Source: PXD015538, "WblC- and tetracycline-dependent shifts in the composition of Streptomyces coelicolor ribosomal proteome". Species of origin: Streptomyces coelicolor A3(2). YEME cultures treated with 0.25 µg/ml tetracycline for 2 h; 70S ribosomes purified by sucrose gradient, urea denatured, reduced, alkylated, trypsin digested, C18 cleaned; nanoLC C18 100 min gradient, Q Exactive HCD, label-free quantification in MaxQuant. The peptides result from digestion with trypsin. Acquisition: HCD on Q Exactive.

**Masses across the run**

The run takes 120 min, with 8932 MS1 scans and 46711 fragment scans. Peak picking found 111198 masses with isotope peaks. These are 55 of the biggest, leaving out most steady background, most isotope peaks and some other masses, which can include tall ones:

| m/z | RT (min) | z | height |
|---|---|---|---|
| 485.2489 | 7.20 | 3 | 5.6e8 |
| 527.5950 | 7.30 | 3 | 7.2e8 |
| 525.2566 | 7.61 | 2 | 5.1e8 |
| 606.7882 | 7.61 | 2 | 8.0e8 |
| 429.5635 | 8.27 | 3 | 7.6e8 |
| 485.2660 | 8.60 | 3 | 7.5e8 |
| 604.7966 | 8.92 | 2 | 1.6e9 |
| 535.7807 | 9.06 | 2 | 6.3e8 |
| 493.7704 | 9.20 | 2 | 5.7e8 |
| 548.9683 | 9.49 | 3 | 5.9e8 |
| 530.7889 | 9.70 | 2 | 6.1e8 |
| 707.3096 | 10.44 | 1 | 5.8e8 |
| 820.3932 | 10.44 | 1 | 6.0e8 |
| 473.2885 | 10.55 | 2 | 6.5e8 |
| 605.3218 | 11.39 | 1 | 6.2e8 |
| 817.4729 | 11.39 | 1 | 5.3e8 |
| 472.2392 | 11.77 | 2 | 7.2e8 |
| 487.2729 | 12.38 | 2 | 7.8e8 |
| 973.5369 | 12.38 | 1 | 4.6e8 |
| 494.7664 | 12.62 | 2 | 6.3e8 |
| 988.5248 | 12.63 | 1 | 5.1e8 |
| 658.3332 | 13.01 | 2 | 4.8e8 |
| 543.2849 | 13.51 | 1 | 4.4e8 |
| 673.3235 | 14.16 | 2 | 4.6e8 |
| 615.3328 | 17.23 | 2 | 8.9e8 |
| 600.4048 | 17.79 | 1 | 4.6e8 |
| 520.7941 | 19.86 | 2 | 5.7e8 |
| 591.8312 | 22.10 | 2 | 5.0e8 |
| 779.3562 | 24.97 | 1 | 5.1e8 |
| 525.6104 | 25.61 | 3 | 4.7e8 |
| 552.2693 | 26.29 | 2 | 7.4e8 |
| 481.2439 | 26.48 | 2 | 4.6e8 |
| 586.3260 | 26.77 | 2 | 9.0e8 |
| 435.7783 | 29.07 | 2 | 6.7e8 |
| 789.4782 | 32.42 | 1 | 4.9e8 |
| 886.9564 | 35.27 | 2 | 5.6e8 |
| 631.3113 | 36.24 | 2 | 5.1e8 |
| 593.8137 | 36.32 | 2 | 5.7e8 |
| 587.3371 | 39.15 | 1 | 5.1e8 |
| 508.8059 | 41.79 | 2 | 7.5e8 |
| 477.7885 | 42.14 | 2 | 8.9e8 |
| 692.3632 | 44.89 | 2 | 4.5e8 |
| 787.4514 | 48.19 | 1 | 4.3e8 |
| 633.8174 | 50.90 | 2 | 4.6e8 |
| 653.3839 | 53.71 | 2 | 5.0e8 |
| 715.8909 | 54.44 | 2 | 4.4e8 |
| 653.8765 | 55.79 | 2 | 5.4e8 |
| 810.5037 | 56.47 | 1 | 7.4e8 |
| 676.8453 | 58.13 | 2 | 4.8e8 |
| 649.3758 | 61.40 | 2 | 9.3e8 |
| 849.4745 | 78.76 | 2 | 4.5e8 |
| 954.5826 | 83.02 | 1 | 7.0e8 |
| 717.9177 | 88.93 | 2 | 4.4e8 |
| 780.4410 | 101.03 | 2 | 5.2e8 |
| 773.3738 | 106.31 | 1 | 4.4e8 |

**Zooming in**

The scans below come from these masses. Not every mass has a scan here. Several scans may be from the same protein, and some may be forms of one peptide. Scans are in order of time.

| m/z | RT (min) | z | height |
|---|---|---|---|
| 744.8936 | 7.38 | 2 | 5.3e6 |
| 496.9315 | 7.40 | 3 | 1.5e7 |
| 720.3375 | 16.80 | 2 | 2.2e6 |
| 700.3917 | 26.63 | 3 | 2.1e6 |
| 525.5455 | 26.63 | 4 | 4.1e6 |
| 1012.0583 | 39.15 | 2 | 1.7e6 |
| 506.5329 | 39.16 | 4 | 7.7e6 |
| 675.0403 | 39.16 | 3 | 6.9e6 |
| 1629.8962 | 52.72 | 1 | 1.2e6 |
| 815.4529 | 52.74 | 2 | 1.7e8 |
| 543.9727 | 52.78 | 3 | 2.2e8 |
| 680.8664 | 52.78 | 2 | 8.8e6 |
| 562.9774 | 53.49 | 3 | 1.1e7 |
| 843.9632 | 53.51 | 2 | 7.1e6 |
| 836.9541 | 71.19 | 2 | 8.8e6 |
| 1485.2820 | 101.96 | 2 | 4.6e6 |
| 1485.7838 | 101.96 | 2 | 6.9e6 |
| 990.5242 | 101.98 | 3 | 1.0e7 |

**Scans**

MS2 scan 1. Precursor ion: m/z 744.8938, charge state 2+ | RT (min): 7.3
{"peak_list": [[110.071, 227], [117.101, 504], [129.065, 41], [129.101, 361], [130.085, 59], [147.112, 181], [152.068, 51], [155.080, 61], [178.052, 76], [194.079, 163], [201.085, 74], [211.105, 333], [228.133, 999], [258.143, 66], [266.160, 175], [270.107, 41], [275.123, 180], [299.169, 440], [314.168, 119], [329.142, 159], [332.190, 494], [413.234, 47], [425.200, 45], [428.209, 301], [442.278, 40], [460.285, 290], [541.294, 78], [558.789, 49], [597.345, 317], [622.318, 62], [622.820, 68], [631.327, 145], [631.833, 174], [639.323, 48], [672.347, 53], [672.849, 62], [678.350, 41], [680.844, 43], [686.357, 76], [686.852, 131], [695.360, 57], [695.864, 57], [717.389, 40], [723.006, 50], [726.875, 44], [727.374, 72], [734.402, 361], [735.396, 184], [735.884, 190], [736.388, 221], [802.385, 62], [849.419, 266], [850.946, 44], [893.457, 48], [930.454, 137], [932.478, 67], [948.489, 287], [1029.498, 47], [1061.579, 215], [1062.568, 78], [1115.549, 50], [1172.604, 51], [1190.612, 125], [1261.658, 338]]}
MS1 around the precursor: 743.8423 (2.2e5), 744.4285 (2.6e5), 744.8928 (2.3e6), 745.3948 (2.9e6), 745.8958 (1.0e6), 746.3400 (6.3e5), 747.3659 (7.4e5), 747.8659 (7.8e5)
Fragment ions: immonium H 110.071 | y1-H2O+ 129.101 | y1-NH3+ 130.085 | y1+ 147.112 | int. AE 201.085 | b2-NH3+ 211.105 | b2+ 228.133 | y2-NH3+ 258.143 | int. HK 266.160 | int. HH 275.123 | b3+ 299.169 | int. AEI 314.168 | int. QAE 329.142 | y3+ 332.190 | int. AEIV 413.234 | b4+ 428.209 | y4+ 460.285 | b5+ 541.294 | y5+ 597.345 | y11-H2O++ 622.318 | y11-NH3++ 622.820 | y11++ 631.327 | y11++ 13C 631.833 | y12-H2O++ 686.357 | y12-NH3++ 686.852 | y12++ 695.360 | y12++ 13C 695.864 | y6+ 734.402 | parent-H2O++ 735.884 | parent-NH3++ 736.388 | y7+ 849.419 | y8+ 948.489 | b9+ 1029.498 | y9+ 1061.579 | y10-H2O+ 1172.604 | y10+ 1190.612 | y11+ 1261.658
Suggested sequence: VQAEIVDHHKGQK
ID confidence: 0.99
From: Large ribosomal subunit protein bL21 (rplU, Q9L1I0)

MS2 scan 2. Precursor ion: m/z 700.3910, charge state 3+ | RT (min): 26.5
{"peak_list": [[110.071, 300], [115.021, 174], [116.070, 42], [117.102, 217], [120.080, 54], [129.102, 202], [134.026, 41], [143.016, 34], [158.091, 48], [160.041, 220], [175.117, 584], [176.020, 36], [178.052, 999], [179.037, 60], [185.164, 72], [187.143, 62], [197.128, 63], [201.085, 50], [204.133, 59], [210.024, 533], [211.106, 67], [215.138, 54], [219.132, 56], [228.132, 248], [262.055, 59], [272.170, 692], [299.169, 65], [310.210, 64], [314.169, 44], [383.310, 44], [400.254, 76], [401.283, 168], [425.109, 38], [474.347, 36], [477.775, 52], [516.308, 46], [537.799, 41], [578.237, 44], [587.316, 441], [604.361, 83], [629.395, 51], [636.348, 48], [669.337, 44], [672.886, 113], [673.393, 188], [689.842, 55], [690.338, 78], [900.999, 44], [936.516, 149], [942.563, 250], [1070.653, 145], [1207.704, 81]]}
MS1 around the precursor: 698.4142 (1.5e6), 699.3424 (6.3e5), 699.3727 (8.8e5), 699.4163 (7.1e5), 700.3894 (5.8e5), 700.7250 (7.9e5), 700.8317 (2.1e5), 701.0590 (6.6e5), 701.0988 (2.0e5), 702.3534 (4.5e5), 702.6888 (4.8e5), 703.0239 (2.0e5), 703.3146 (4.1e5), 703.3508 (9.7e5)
Compared with scan 1, the neutral mass is about 610.38 Da heavier. Shared peaks include scan 1's b2+ and b3+. Moved by the same mass, divided by the ion's charge: that scan's y3+ to 942.563 (y8+ here), y4+ to 1070.653 (y9+ here), y5+ to 1207.704 (y10+ here), y11++ to 936.516 (y16++ here).
Fragment ions: immonium H 110.071 | y1-NH3+ 158.091 | y1+ 175.117 | b2-NH3+ 211.106 | b2+ 228.132 | b3+ 299.169 | int. AEI 314.169 | y3+ 401.283 | y4+ 516.308 | y10++ 604.361 | y5+ 629.395 | y11++ 672.886 | y15++ 900.999 | y16++ 936.516 | y8+ 942.563 | y9+ 1070.653 | y10+ 1207.704
Suggested sequence: VQAEIVDHHKGQKIDILR
ID confidence: 0.99
From: Large ribosomal subunit protein bL21 (rplU, Q9L1I0)

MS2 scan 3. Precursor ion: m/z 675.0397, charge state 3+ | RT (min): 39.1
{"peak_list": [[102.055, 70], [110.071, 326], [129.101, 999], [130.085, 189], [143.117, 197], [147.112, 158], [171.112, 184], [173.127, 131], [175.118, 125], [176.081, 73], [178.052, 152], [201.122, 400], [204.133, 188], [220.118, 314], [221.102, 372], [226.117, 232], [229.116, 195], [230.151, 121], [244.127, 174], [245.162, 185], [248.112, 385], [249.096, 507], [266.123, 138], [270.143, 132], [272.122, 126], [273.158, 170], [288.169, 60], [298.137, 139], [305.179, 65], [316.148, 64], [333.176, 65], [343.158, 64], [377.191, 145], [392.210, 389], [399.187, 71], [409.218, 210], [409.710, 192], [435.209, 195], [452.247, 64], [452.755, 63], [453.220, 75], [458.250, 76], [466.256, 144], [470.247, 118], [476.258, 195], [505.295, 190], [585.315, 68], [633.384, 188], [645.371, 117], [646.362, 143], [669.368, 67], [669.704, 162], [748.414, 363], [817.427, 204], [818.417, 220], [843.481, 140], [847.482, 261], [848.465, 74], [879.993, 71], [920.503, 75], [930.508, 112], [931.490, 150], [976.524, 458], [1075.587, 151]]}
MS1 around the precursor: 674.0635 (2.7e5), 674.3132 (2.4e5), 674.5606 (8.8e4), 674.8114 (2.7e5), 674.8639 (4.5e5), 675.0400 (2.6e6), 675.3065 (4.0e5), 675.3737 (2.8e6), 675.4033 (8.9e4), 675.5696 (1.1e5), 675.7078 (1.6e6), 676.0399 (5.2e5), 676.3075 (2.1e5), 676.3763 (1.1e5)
Fragment ions: immonium E 102.055 | immonium H 110.071 | y1-H2O+ 129.101 | y1-NH3+ 130.085 | int. VA-CO 143.117 | y1+ 147.112 | int. VA 171.112 | int. IS-CO 173.127 | int. IS 201.122 | y2+ 204.133 | int. DI 229.116 | int. DK 244.127 | b2-H2O+ 248.112 | b2-NH3+ 249.096 | b2+ 266.123 | int. VGD 272.122 | y3+ 305.179 | int. AVGD 343.158 | b3-NH3+ 377.191 | y4+ 392.210 | b8-H2O++ 409.218 | b8-NH3++ 409.710 | b9-NH3++ 466.256 | b4-NH3+ 476.258 | y5+ 505.295 | y6+ 633.384 | b6-H2O+ 645.371 | b6-NH3+ 646.362 | parent-NH3+++ 669.368 | y7+ 748.414 | b8-H2O+ 817.427 | b8-NH3+ 818.417 | y8+ 847.482 | b9-H2O+ 930.508 | b9-NH3+ 931.490 | y9+ 976.524 | y10+ 1075.587
Suggested sequence: QHKVAVGDIVEVDKISTGK
ID confidence: 0.99
From: Large ribosomal subunit protein bL21 (rplU, Q9L1I0)

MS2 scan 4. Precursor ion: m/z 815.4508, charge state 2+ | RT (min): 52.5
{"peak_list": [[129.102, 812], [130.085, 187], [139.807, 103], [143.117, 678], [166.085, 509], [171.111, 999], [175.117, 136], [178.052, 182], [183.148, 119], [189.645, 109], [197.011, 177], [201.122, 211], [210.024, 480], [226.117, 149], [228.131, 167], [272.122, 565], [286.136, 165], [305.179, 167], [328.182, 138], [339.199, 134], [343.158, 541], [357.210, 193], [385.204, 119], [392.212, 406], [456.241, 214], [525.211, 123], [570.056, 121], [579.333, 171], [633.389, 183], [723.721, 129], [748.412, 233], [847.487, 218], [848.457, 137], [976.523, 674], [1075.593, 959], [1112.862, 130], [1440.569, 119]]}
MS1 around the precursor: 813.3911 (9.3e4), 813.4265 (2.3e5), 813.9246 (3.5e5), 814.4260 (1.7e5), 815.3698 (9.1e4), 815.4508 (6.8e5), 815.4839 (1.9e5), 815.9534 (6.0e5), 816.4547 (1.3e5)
Compared with scan 3, the neutral mass is about 393.21 Da lighter. The peaks in common include that scan's y3+, y4+, y6+, y7+, y8+, y9+ and y10+.
Fragment ions: y1-H2O+ 129.102 | y1-NH3+ 130.085 | a2+ 143.117 | b2+ 171.111 | int. IS 201.122 | int. AVG 228.131 | int. VGD 272.122 | int. GDI 286.136 | y3+ 305.179 | int. DIV 328.182 | int. AVGD 343.158 | int. DKI 357.210 | int. VGDI 385.204 | y4+ 392.212 | y6+ 633.389 | y7+ 748.412 | y8+ 847.487 | y9+ 976.523 | y10+ 1075.593
Suggested sequence: VAVGDIVEVDKISTGK
ID confidence: 0.98
From: Large ribosomal subunit protein bL21 (rplU, Q9L1I0)

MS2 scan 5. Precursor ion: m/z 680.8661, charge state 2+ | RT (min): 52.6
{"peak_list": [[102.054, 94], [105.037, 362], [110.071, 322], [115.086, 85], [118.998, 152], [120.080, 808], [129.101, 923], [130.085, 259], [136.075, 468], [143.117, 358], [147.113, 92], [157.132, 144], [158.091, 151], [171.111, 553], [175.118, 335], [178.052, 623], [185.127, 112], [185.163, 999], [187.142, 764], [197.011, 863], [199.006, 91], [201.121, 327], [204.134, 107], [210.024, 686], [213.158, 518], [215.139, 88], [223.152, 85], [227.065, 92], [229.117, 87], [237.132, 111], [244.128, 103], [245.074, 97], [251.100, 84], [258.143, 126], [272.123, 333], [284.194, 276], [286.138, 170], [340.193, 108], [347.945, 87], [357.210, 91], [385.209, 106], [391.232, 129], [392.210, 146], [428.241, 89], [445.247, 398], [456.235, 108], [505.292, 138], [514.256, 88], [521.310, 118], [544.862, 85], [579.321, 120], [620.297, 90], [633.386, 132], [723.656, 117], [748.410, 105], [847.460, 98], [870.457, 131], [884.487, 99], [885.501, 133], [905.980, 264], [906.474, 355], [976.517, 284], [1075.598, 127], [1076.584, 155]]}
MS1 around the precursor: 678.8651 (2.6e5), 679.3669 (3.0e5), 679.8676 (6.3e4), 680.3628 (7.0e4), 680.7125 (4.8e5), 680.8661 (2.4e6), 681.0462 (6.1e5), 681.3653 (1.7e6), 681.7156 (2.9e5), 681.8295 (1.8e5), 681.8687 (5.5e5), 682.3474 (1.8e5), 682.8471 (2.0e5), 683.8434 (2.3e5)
Against scan 4, the neutral mass is about 269.17 Da lighter. Shared peaks include that scan's y4+, y6+, y7+, y9+ and y10+.
Fragment ions: immonium E 102.054 | y1-H2O+ 129.101 | y1-NH3+ 130.085 | y1+ 147.113 | y2+ 204.134 | a3+ 258.143 | b3+ 286.138 | a4+ 357.210 | b4+ 385.209 | y4+ 392.210 | y5+ 505.292 | b5+ 514.256 | y6+ 633.386 | y7+ 748.410 | y9+ 976.517 | y10+ 1075.598
Suggested sequence: GDIVEVDKISTGK
ID confidence: 0.85
From: Large ribosomal subunit protein bL21 (rplU, Q9L1I0)

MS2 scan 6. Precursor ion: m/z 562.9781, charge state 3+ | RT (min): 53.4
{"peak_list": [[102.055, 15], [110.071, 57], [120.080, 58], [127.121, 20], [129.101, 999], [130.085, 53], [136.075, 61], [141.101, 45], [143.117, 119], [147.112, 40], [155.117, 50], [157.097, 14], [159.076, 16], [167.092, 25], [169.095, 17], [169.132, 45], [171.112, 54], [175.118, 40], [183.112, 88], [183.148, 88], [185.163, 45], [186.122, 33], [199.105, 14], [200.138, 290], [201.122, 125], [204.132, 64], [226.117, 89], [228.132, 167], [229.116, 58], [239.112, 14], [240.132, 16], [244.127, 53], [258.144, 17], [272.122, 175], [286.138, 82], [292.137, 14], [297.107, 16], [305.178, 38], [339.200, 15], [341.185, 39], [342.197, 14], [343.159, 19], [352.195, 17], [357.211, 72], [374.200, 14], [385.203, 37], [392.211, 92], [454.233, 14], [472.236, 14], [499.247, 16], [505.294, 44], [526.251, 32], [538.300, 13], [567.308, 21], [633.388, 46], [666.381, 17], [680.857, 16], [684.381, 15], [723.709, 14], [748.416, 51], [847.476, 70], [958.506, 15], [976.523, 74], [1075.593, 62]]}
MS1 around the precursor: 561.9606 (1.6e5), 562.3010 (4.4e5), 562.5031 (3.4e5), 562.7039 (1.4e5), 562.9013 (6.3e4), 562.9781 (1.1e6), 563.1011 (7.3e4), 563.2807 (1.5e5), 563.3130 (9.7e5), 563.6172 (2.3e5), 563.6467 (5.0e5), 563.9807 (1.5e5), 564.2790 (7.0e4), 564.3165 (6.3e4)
Against scan 4, this peptide measures about 57.03 Da heavier. Shared peaks include scan 4's y3+, y4+, y6+, y7+, y8+, y9+ and y10+. Moved by the same mass: scan 4's b2+ to 228.132.
Fragment ions: immonium E 102.055 | a1+ 129.101 | y1-NH3+ 130.085 | int. AV-CO 143.117 | y1+ 147.112 | b1+ 157.097 | int. TG 159.076 | int. AV 171.112 | int. IS-H2O 183.112 | y2-H2O+ 186.122 | a2+ 200.138 | int. IS 201.122 | y2+ 204.132 | b2+ 228.132 | int. DI 229.116 | int. DK 244.127 | int. VGD 272.122 | int. GDI 286.138 | y3+ 305.178 | int. IVE 342.197 | int. AVGD 343.159 | int. DKI 357.211 | y4-H2O+ 374.200 | int. VGDI 385.203 | y4+ 392.211 | int. EVDK 472.236 | b5+ 499.247 | y5+ 505.294 | y10++ 538.300 | y6+ 633.388 | y13++ 680.857 | y7+ 748.416 | y8+ 847.476 | y9-H2O+ 958.506 | y9+ 976.523 | y10+ 1075.593
Suggested sequence: [+57.0215]-VAVGDIVEVDKISTGK
ID confidence: 0.85
From: Large ribosomal subunit protein bL21 (rplU, Q9L1I0)

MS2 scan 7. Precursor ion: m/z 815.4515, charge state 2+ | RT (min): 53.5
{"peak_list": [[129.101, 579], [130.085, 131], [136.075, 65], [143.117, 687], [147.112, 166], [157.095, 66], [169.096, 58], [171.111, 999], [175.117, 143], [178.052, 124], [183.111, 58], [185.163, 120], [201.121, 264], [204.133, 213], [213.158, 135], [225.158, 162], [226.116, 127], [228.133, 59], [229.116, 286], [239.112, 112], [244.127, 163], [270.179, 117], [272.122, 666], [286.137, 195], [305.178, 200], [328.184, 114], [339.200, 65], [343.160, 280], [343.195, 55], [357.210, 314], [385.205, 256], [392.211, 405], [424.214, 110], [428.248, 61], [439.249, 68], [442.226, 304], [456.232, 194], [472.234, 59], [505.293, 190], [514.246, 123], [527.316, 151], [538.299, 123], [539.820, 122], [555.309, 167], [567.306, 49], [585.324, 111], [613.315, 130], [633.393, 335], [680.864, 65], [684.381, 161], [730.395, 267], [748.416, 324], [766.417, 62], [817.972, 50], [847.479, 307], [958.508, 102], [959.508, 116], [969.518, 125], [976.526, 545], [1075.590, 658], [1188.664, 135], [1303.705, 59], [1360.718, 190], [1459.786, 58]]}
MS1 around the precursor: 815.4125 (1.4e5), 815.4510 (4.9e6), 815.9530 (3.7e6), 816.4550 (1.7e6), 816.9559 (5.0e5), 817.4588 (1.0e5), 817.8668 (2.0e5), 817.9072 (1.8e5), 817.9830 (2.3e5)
Same precursor as scan 4. Shared peaks include scan 4's b2+, y3+, y4+, y6+, y7+, y8+, y9+ and y10+.
Fragment ions: y1-H2O+ 129.101 | y1-NH3+ 130.085 | a2+ 143.117 | y1+ 147.112 | int. VG 157.095 | b2+ 171.111 | int. IS-H2O 183.111 | int. IV-CO 185.163 | int. IS 201.121 | y2+ 204.133 | int. IV 213.158 | int. AVG 228.133 | int. DI 229.116 | int. DK 244.127 | b3+ 270.179 | int. VGD 272.122 | int. GDI 286.137 | y3+ 305.178 | int. DIV 328.184 | int. AVGD 343.160 | int. VDK 343.195 | int. DKI 357.210 | int. VGDI 385.205 | y4+ 392.211 | b5-H2O+ 424.214 | b5+ 442.226 | int. EVDK 472.234 | y5+ 505.293 | a6+ 527.316 | y10++ 538.299 | b6+ 555.309 | y6+ 633.393 | y13++ 680.864 | y14++ 730.395 | y7+ 748.416 | y8+ 847.479 | y9-H2O+ 958.508 | y9-H2O+ 13C 959.508 | y9+ 976.526 | y10+ 1075.590 | y11+ 1188.664 | y12+ 1303.705 | y13+ 1360.718 | y14+ 1459.786
Suggested sequence: VAVGDIVEVDKISTGK
ID confidence: 0.99
From: Large ribosomal subunit protein bL21 (rplU, Q9L1I0)

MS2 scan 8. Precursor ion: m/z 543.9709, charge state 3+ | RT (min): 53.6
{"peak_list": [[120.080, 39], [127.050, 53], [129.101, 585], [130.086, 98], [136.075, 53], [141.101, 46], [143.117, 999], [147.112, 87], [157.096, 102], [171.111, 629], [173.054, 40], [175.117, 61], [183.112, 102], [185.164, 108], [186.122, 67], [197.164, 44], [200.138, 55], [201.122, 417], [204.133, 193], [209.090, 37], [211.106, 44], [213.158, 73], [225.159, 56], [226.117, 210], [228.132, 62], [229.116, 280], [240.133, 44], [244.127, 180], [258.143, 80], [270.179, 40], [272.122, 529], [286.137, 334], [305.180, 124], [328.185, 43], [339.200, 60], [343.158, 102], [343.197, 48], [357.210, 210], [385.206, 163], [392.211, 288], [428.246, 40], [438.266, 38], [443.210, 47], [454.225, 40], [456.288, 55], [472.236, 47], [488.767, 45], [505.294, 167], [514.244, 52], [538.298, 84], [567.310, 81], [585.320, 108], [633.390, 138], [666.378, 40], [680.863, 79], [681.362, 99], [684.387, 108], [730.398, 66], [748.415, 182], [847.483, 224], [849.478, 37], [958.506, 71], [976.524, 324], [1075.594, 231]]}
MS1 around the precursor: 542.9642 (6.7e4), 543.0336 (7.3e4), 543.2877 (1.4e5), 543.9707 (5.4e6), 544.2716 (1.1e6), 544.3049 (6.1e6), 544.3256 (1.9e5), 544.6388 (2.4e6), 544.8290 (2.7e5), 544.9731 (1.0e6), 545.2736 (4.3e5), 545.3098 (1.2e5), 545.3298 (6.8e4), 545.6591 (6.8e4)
Same neutral mass as scan 7, at another charge and at about the same time. Recurring here: that scan's y6+, y7+, y8+, y9+, y10+, y10++, y13++ and y14++.
Fragment ions: y1-H2O+ 129.101 | y1-NH3+ 130.086 | a2+ 143.117 | y1+ 147.112 | int. VG 157.096 | b2+ 171.111 | int. GD 173.054 | int. IS-H2O 183.112 | int. IV-CO 185.164 | y2-H2O+ 186.122 | int. IS 201.122 | y2+ 204.133 | int. IV 213.158 | int. AVG 228.132 | int. DI 229.116 | int. DK 244.127 | b3+ 270.179 | int. VGD 272.122 | int. GDI 286.137 | y3+ 305.180 | int. DIV 328.185 | int. AVGD 343.158 | int. VDK 343.197 | int. DKI 357.210 | int. VGDI 385.206 | y4+ 392.211 | int. VEVD 443.210 | int. EVDK 472.236 | y9++ 488.767 | y5+ 505.294 | y10++ 538.298 | y6+ 633.390 | y13++ 680.863 | y13++ 13C 681.362 | y14++ 730.398 | y7+ 748.415 | y8+ 847.483 | y9-H2O+ 958.506 | y9+ 976.524 | y10+ 1075.594
Suggested sequence: VAVGDIVEVDKISTGK
ID confidence: 0.99
From: Large ribosomal subunit protein bL21 (rplU, Q9L1I0)

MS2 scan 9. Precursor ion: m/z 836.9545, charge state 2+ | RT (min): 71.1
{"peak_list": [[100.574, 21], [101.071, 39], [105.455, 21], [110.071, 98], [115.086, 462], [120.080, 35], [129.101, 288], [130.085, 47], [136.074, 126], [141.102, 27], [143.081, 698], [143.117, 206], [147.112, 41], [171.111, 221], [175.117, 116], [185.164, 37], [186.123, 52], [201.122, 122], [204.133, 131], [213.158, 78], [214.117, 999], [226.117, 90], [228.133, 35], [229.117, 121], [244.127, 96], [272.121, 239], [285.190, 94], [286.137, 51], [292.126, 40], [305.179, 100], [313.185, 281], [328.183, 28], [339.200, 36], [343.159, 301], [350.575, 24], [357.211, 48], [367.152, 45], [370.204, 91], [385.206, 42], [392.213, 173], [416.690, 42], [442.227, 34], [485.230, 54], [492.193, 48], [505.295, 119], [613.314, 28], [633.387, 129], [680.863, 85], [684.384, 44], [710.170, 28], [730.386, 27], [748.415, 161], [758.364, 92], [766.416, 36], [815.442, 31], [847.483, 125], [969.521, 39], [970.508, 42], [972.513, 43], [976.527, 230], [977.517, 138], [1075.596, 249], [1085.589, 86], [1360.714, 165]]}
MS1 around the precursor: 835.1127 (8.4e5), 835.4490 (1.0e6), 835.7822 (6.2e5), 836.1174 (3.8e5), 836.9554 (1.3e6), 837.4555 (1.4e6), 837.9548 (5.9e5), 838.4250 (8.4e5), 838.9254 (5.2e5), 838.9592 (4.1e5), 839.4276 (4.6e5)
Against scan 6, the neutral mass is about 14.02 Da lighter. Recurring here: that scan's y4+, y5+, y6+, y7+, y8+, y9+, y10+ and y13++. Shifted by that mass: that scan's b1+ to 143.081, b2+ to 214.117, b5+ to 485.230.
Fragment ions: a1+ 115.086 | y1-H2O+ 129.101 | y1-NH3+ 130.085 | b1+ 143.081 | int. AV-CO 143.117 | y1+ 147.112 | int. AV 171.111 | int. IV-CO 185.164 | a2+ 186.123 | int. IS 201.122 | y2+ 204.133 | int. IV 213.158 | b2+ 214.117 | int. AVG 228.133 | int. DI 229.117 | int. DK 244.127 | int. VGD 272.121 | a3+ 285.190 | int. GDI 286.137 | y3+ 305.179 | b3+ 313.185 | int. DIV 328.183 | int. AVGD 343.159 | int. DKI 357.211 | b4+ 370.204 | int. VGDI 385.206 | y4+ 392.213 | b5+ 485.230 | y5+ 505.295 | y6+ 633.387 | y13++ 680.863 | y7+ 748.415 | y8+ 847.483 | y9+ 976.527 | y10+ 1075.596 | y13+ 1360.714
Suggested sequence: [+43.0058]-VAVGDIVEVDKISTGK
ID confidence: 0.90
From: Large ribosomal subunit protein bL21 (rplU, Q9L1I0)

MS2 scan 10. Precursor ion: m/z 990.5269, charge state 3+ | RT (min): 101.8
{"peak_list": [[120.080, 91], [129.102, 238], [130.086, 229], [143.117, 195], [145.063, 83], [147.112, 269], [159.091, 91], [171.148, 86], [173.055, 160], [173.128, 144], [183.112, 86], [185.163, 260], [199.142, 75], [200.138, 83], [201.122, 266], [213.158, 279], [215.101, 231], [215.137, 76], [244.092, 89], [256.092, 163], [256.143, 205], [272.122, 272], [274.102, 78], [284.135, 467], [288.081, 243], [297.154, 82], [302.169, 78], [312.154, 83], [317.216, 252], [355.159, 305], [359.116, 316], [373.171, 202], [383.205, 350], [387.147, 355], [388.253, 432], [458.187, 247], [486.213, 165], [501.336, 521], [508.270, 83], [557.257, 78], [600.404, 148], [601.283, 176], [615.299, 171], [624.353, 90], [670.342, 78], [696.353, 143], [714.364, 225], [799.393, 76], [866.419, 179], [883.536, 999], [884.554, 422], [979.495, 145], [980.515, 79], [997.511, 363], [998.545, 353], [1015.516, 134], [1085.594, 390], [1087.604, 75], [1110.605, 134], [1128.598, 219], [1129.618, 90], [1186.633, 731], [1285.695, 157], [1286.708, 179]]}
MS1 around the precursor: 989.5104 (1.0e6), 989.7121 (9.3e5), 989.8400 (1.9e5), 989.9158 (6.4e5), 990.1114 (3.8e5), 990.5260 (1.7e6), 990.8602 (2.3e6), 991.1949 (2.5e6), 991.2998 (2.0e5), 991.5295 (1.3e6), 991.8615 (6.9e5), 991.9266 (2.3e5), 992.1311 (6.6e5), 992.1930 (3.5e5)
Fragment ions: a2+ 129.102 | y1-NH3+ 130.086 | y1+ 147.112 | immonium W 159.091 | int. VV-CO 171.148 | int. GD 173.055 | int. TV-CO 173.128 | int. TV-H2O 183.112 | int. LV-CO 185.163 | int. VV 199.142 | int. TV 201.122 | int. LV 213.158 | int. VD 215.101 | int. TL 215.137 | int. GDA 244.092 | int. GDT-H2O 256.092 | int. PW-CO 256.143 | b3+ 272.122 | int. GDT 274.102 | int. PW 284.135 | int. DGD 288.081 | int. LST 302.169 | y3+ 317.216 | b4-H2O+ 355.159 | int. DGDA 359.116 | b4+ 373.171 | int. PWV 383.205 | int. VDGD 387.147 | y4+ 388.253 | y5+ 501.336 | y6+ 600.404 | b6+ 601.283 | b7-H2O+ 696.353 | b7+ 714.364 | y8+ 883.536 | b10-H2O+ 997.511 | b10+ 1015.516 | y10+ 1085.594 | b11-H2O+ 1110.605 | b11+ 1128.598 | y11+ 1186.633 | y12+ 1285.695 | y12+ 13C 1286.708
Suggested sequence: VGDTVELSTLLVVDGDAVTSDPWVLAGIK
ID confidence: 0.99
From: Large ribosomal subunit protein bL21 (rplU, Q9L1I0)

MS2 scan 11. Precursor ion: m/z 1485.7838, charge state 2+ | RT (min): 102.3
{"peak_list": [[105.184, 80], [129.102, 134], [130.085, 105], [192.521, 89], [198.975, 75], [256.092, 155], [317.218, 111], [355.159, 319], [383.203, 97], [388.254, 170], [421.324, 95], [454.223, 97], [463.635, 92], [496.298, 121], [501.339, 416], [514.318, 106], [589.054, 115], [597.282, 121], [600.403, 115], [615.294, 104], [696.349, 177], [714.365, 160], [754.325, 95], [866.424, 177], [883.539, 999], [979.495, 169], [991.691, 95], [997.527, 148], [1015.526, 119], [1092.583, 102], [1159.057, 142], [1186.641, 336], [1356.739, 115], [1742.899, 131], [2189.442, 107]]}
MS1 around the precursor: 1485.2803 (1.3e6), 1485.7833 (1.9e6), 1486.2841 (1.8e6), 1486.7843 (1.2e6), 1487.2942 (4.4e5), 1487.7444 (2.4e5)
Fragment ions: a2+ 129.102 | y1-NH3+ 130.085 | y3+ 317.218 | b4-H2O+ 355.159 | int. PWV 383.203 | y4+ 388.254 | b5-H2O+ 454.223 | y5+ 501.339 | y6+ 600.403 | b7-H2O+ 696.349 | b7+ 714.365 | y8+ 883.539 | b10-H2O+ 997.527 | b10+ 1015.526 | y11+ 1186.641 | y13+ 1356.739 | y17+ 1742.899
Suggested sequence: VGDTVELSTLLVVDGDAVTSDPWVLAGIK via the M+1 peak
ID confidence: 0.90
From: Large ribosomal subunit protein bL21 (rplU, Q9L1I0)

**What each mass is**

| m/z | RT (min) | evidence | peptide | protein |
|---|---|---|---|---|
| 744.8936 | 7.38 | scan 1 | VQAEIVDHHKGQK | rplU |
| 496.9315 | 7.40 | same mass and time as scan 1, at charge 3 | VQAEIVDHHKGQK | rplU |
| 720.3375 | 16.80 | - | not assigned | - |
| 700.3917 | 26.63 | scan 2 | VQAEIVDHHKGQKIDILR | rplU |
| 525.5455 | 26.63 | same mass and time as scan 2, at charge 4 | VQAEIVDHHKGQKIDILR | rplU |
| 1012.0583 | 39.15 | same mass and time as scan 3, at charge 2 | QHKVAVGDIVEVDKISTGK | rplU |
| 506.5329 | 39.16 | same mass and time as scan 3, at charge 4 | QHKVAVGDIVEVDKISTGK | rplU |
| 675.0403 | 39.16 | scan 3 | QHKVAVGDIVEVDKISTGK | rplU |
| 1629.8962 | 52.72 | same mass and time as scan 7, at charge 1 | VAVGDIVEVDKISTGK | rplU |
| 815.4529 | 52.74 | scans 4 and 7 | VAVGDIVEVDKISTGK | rplU |
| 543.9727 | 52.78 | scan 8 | VAVGDIVEVDKISTGK | rplU |
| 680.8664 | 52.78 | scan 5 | GDIVEVDKISTGK | rplU |
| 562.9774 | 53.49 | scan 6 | [+57.0215]-VAVGDIVEVDKISTGK | rplU |
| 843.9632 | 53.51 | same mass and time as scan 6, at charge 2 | [+57.0215]-VAVGDIVEVDKISTGK | rplU |
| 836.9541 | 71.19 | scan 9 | [+43.0058]-VAVGDIVEVDKISTGK | rplU |
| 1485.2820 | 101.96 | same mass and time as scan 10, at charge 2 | VGDTVELSTLLVVDGDAVTSDPWVLAGIK | rplU |
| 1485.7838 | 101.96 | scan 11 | VGDTVELSTLLVVDGDAVTSDPWVLAGIK via the M+1 peak | rplU |
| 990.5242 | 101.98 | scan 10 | VGDTVELSTLLVVDGDAVTSDPWVLAGIK | rplU |

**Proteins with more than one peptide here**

- Scans 1, 2, 3, 4, 5, 6, 7, 8, 9, 10 and 11: 6 peptides of Large ribosomal subunit protein bL21 (rplU, Q9L1I0). These scans cover residues 11-76 of its 106 residues.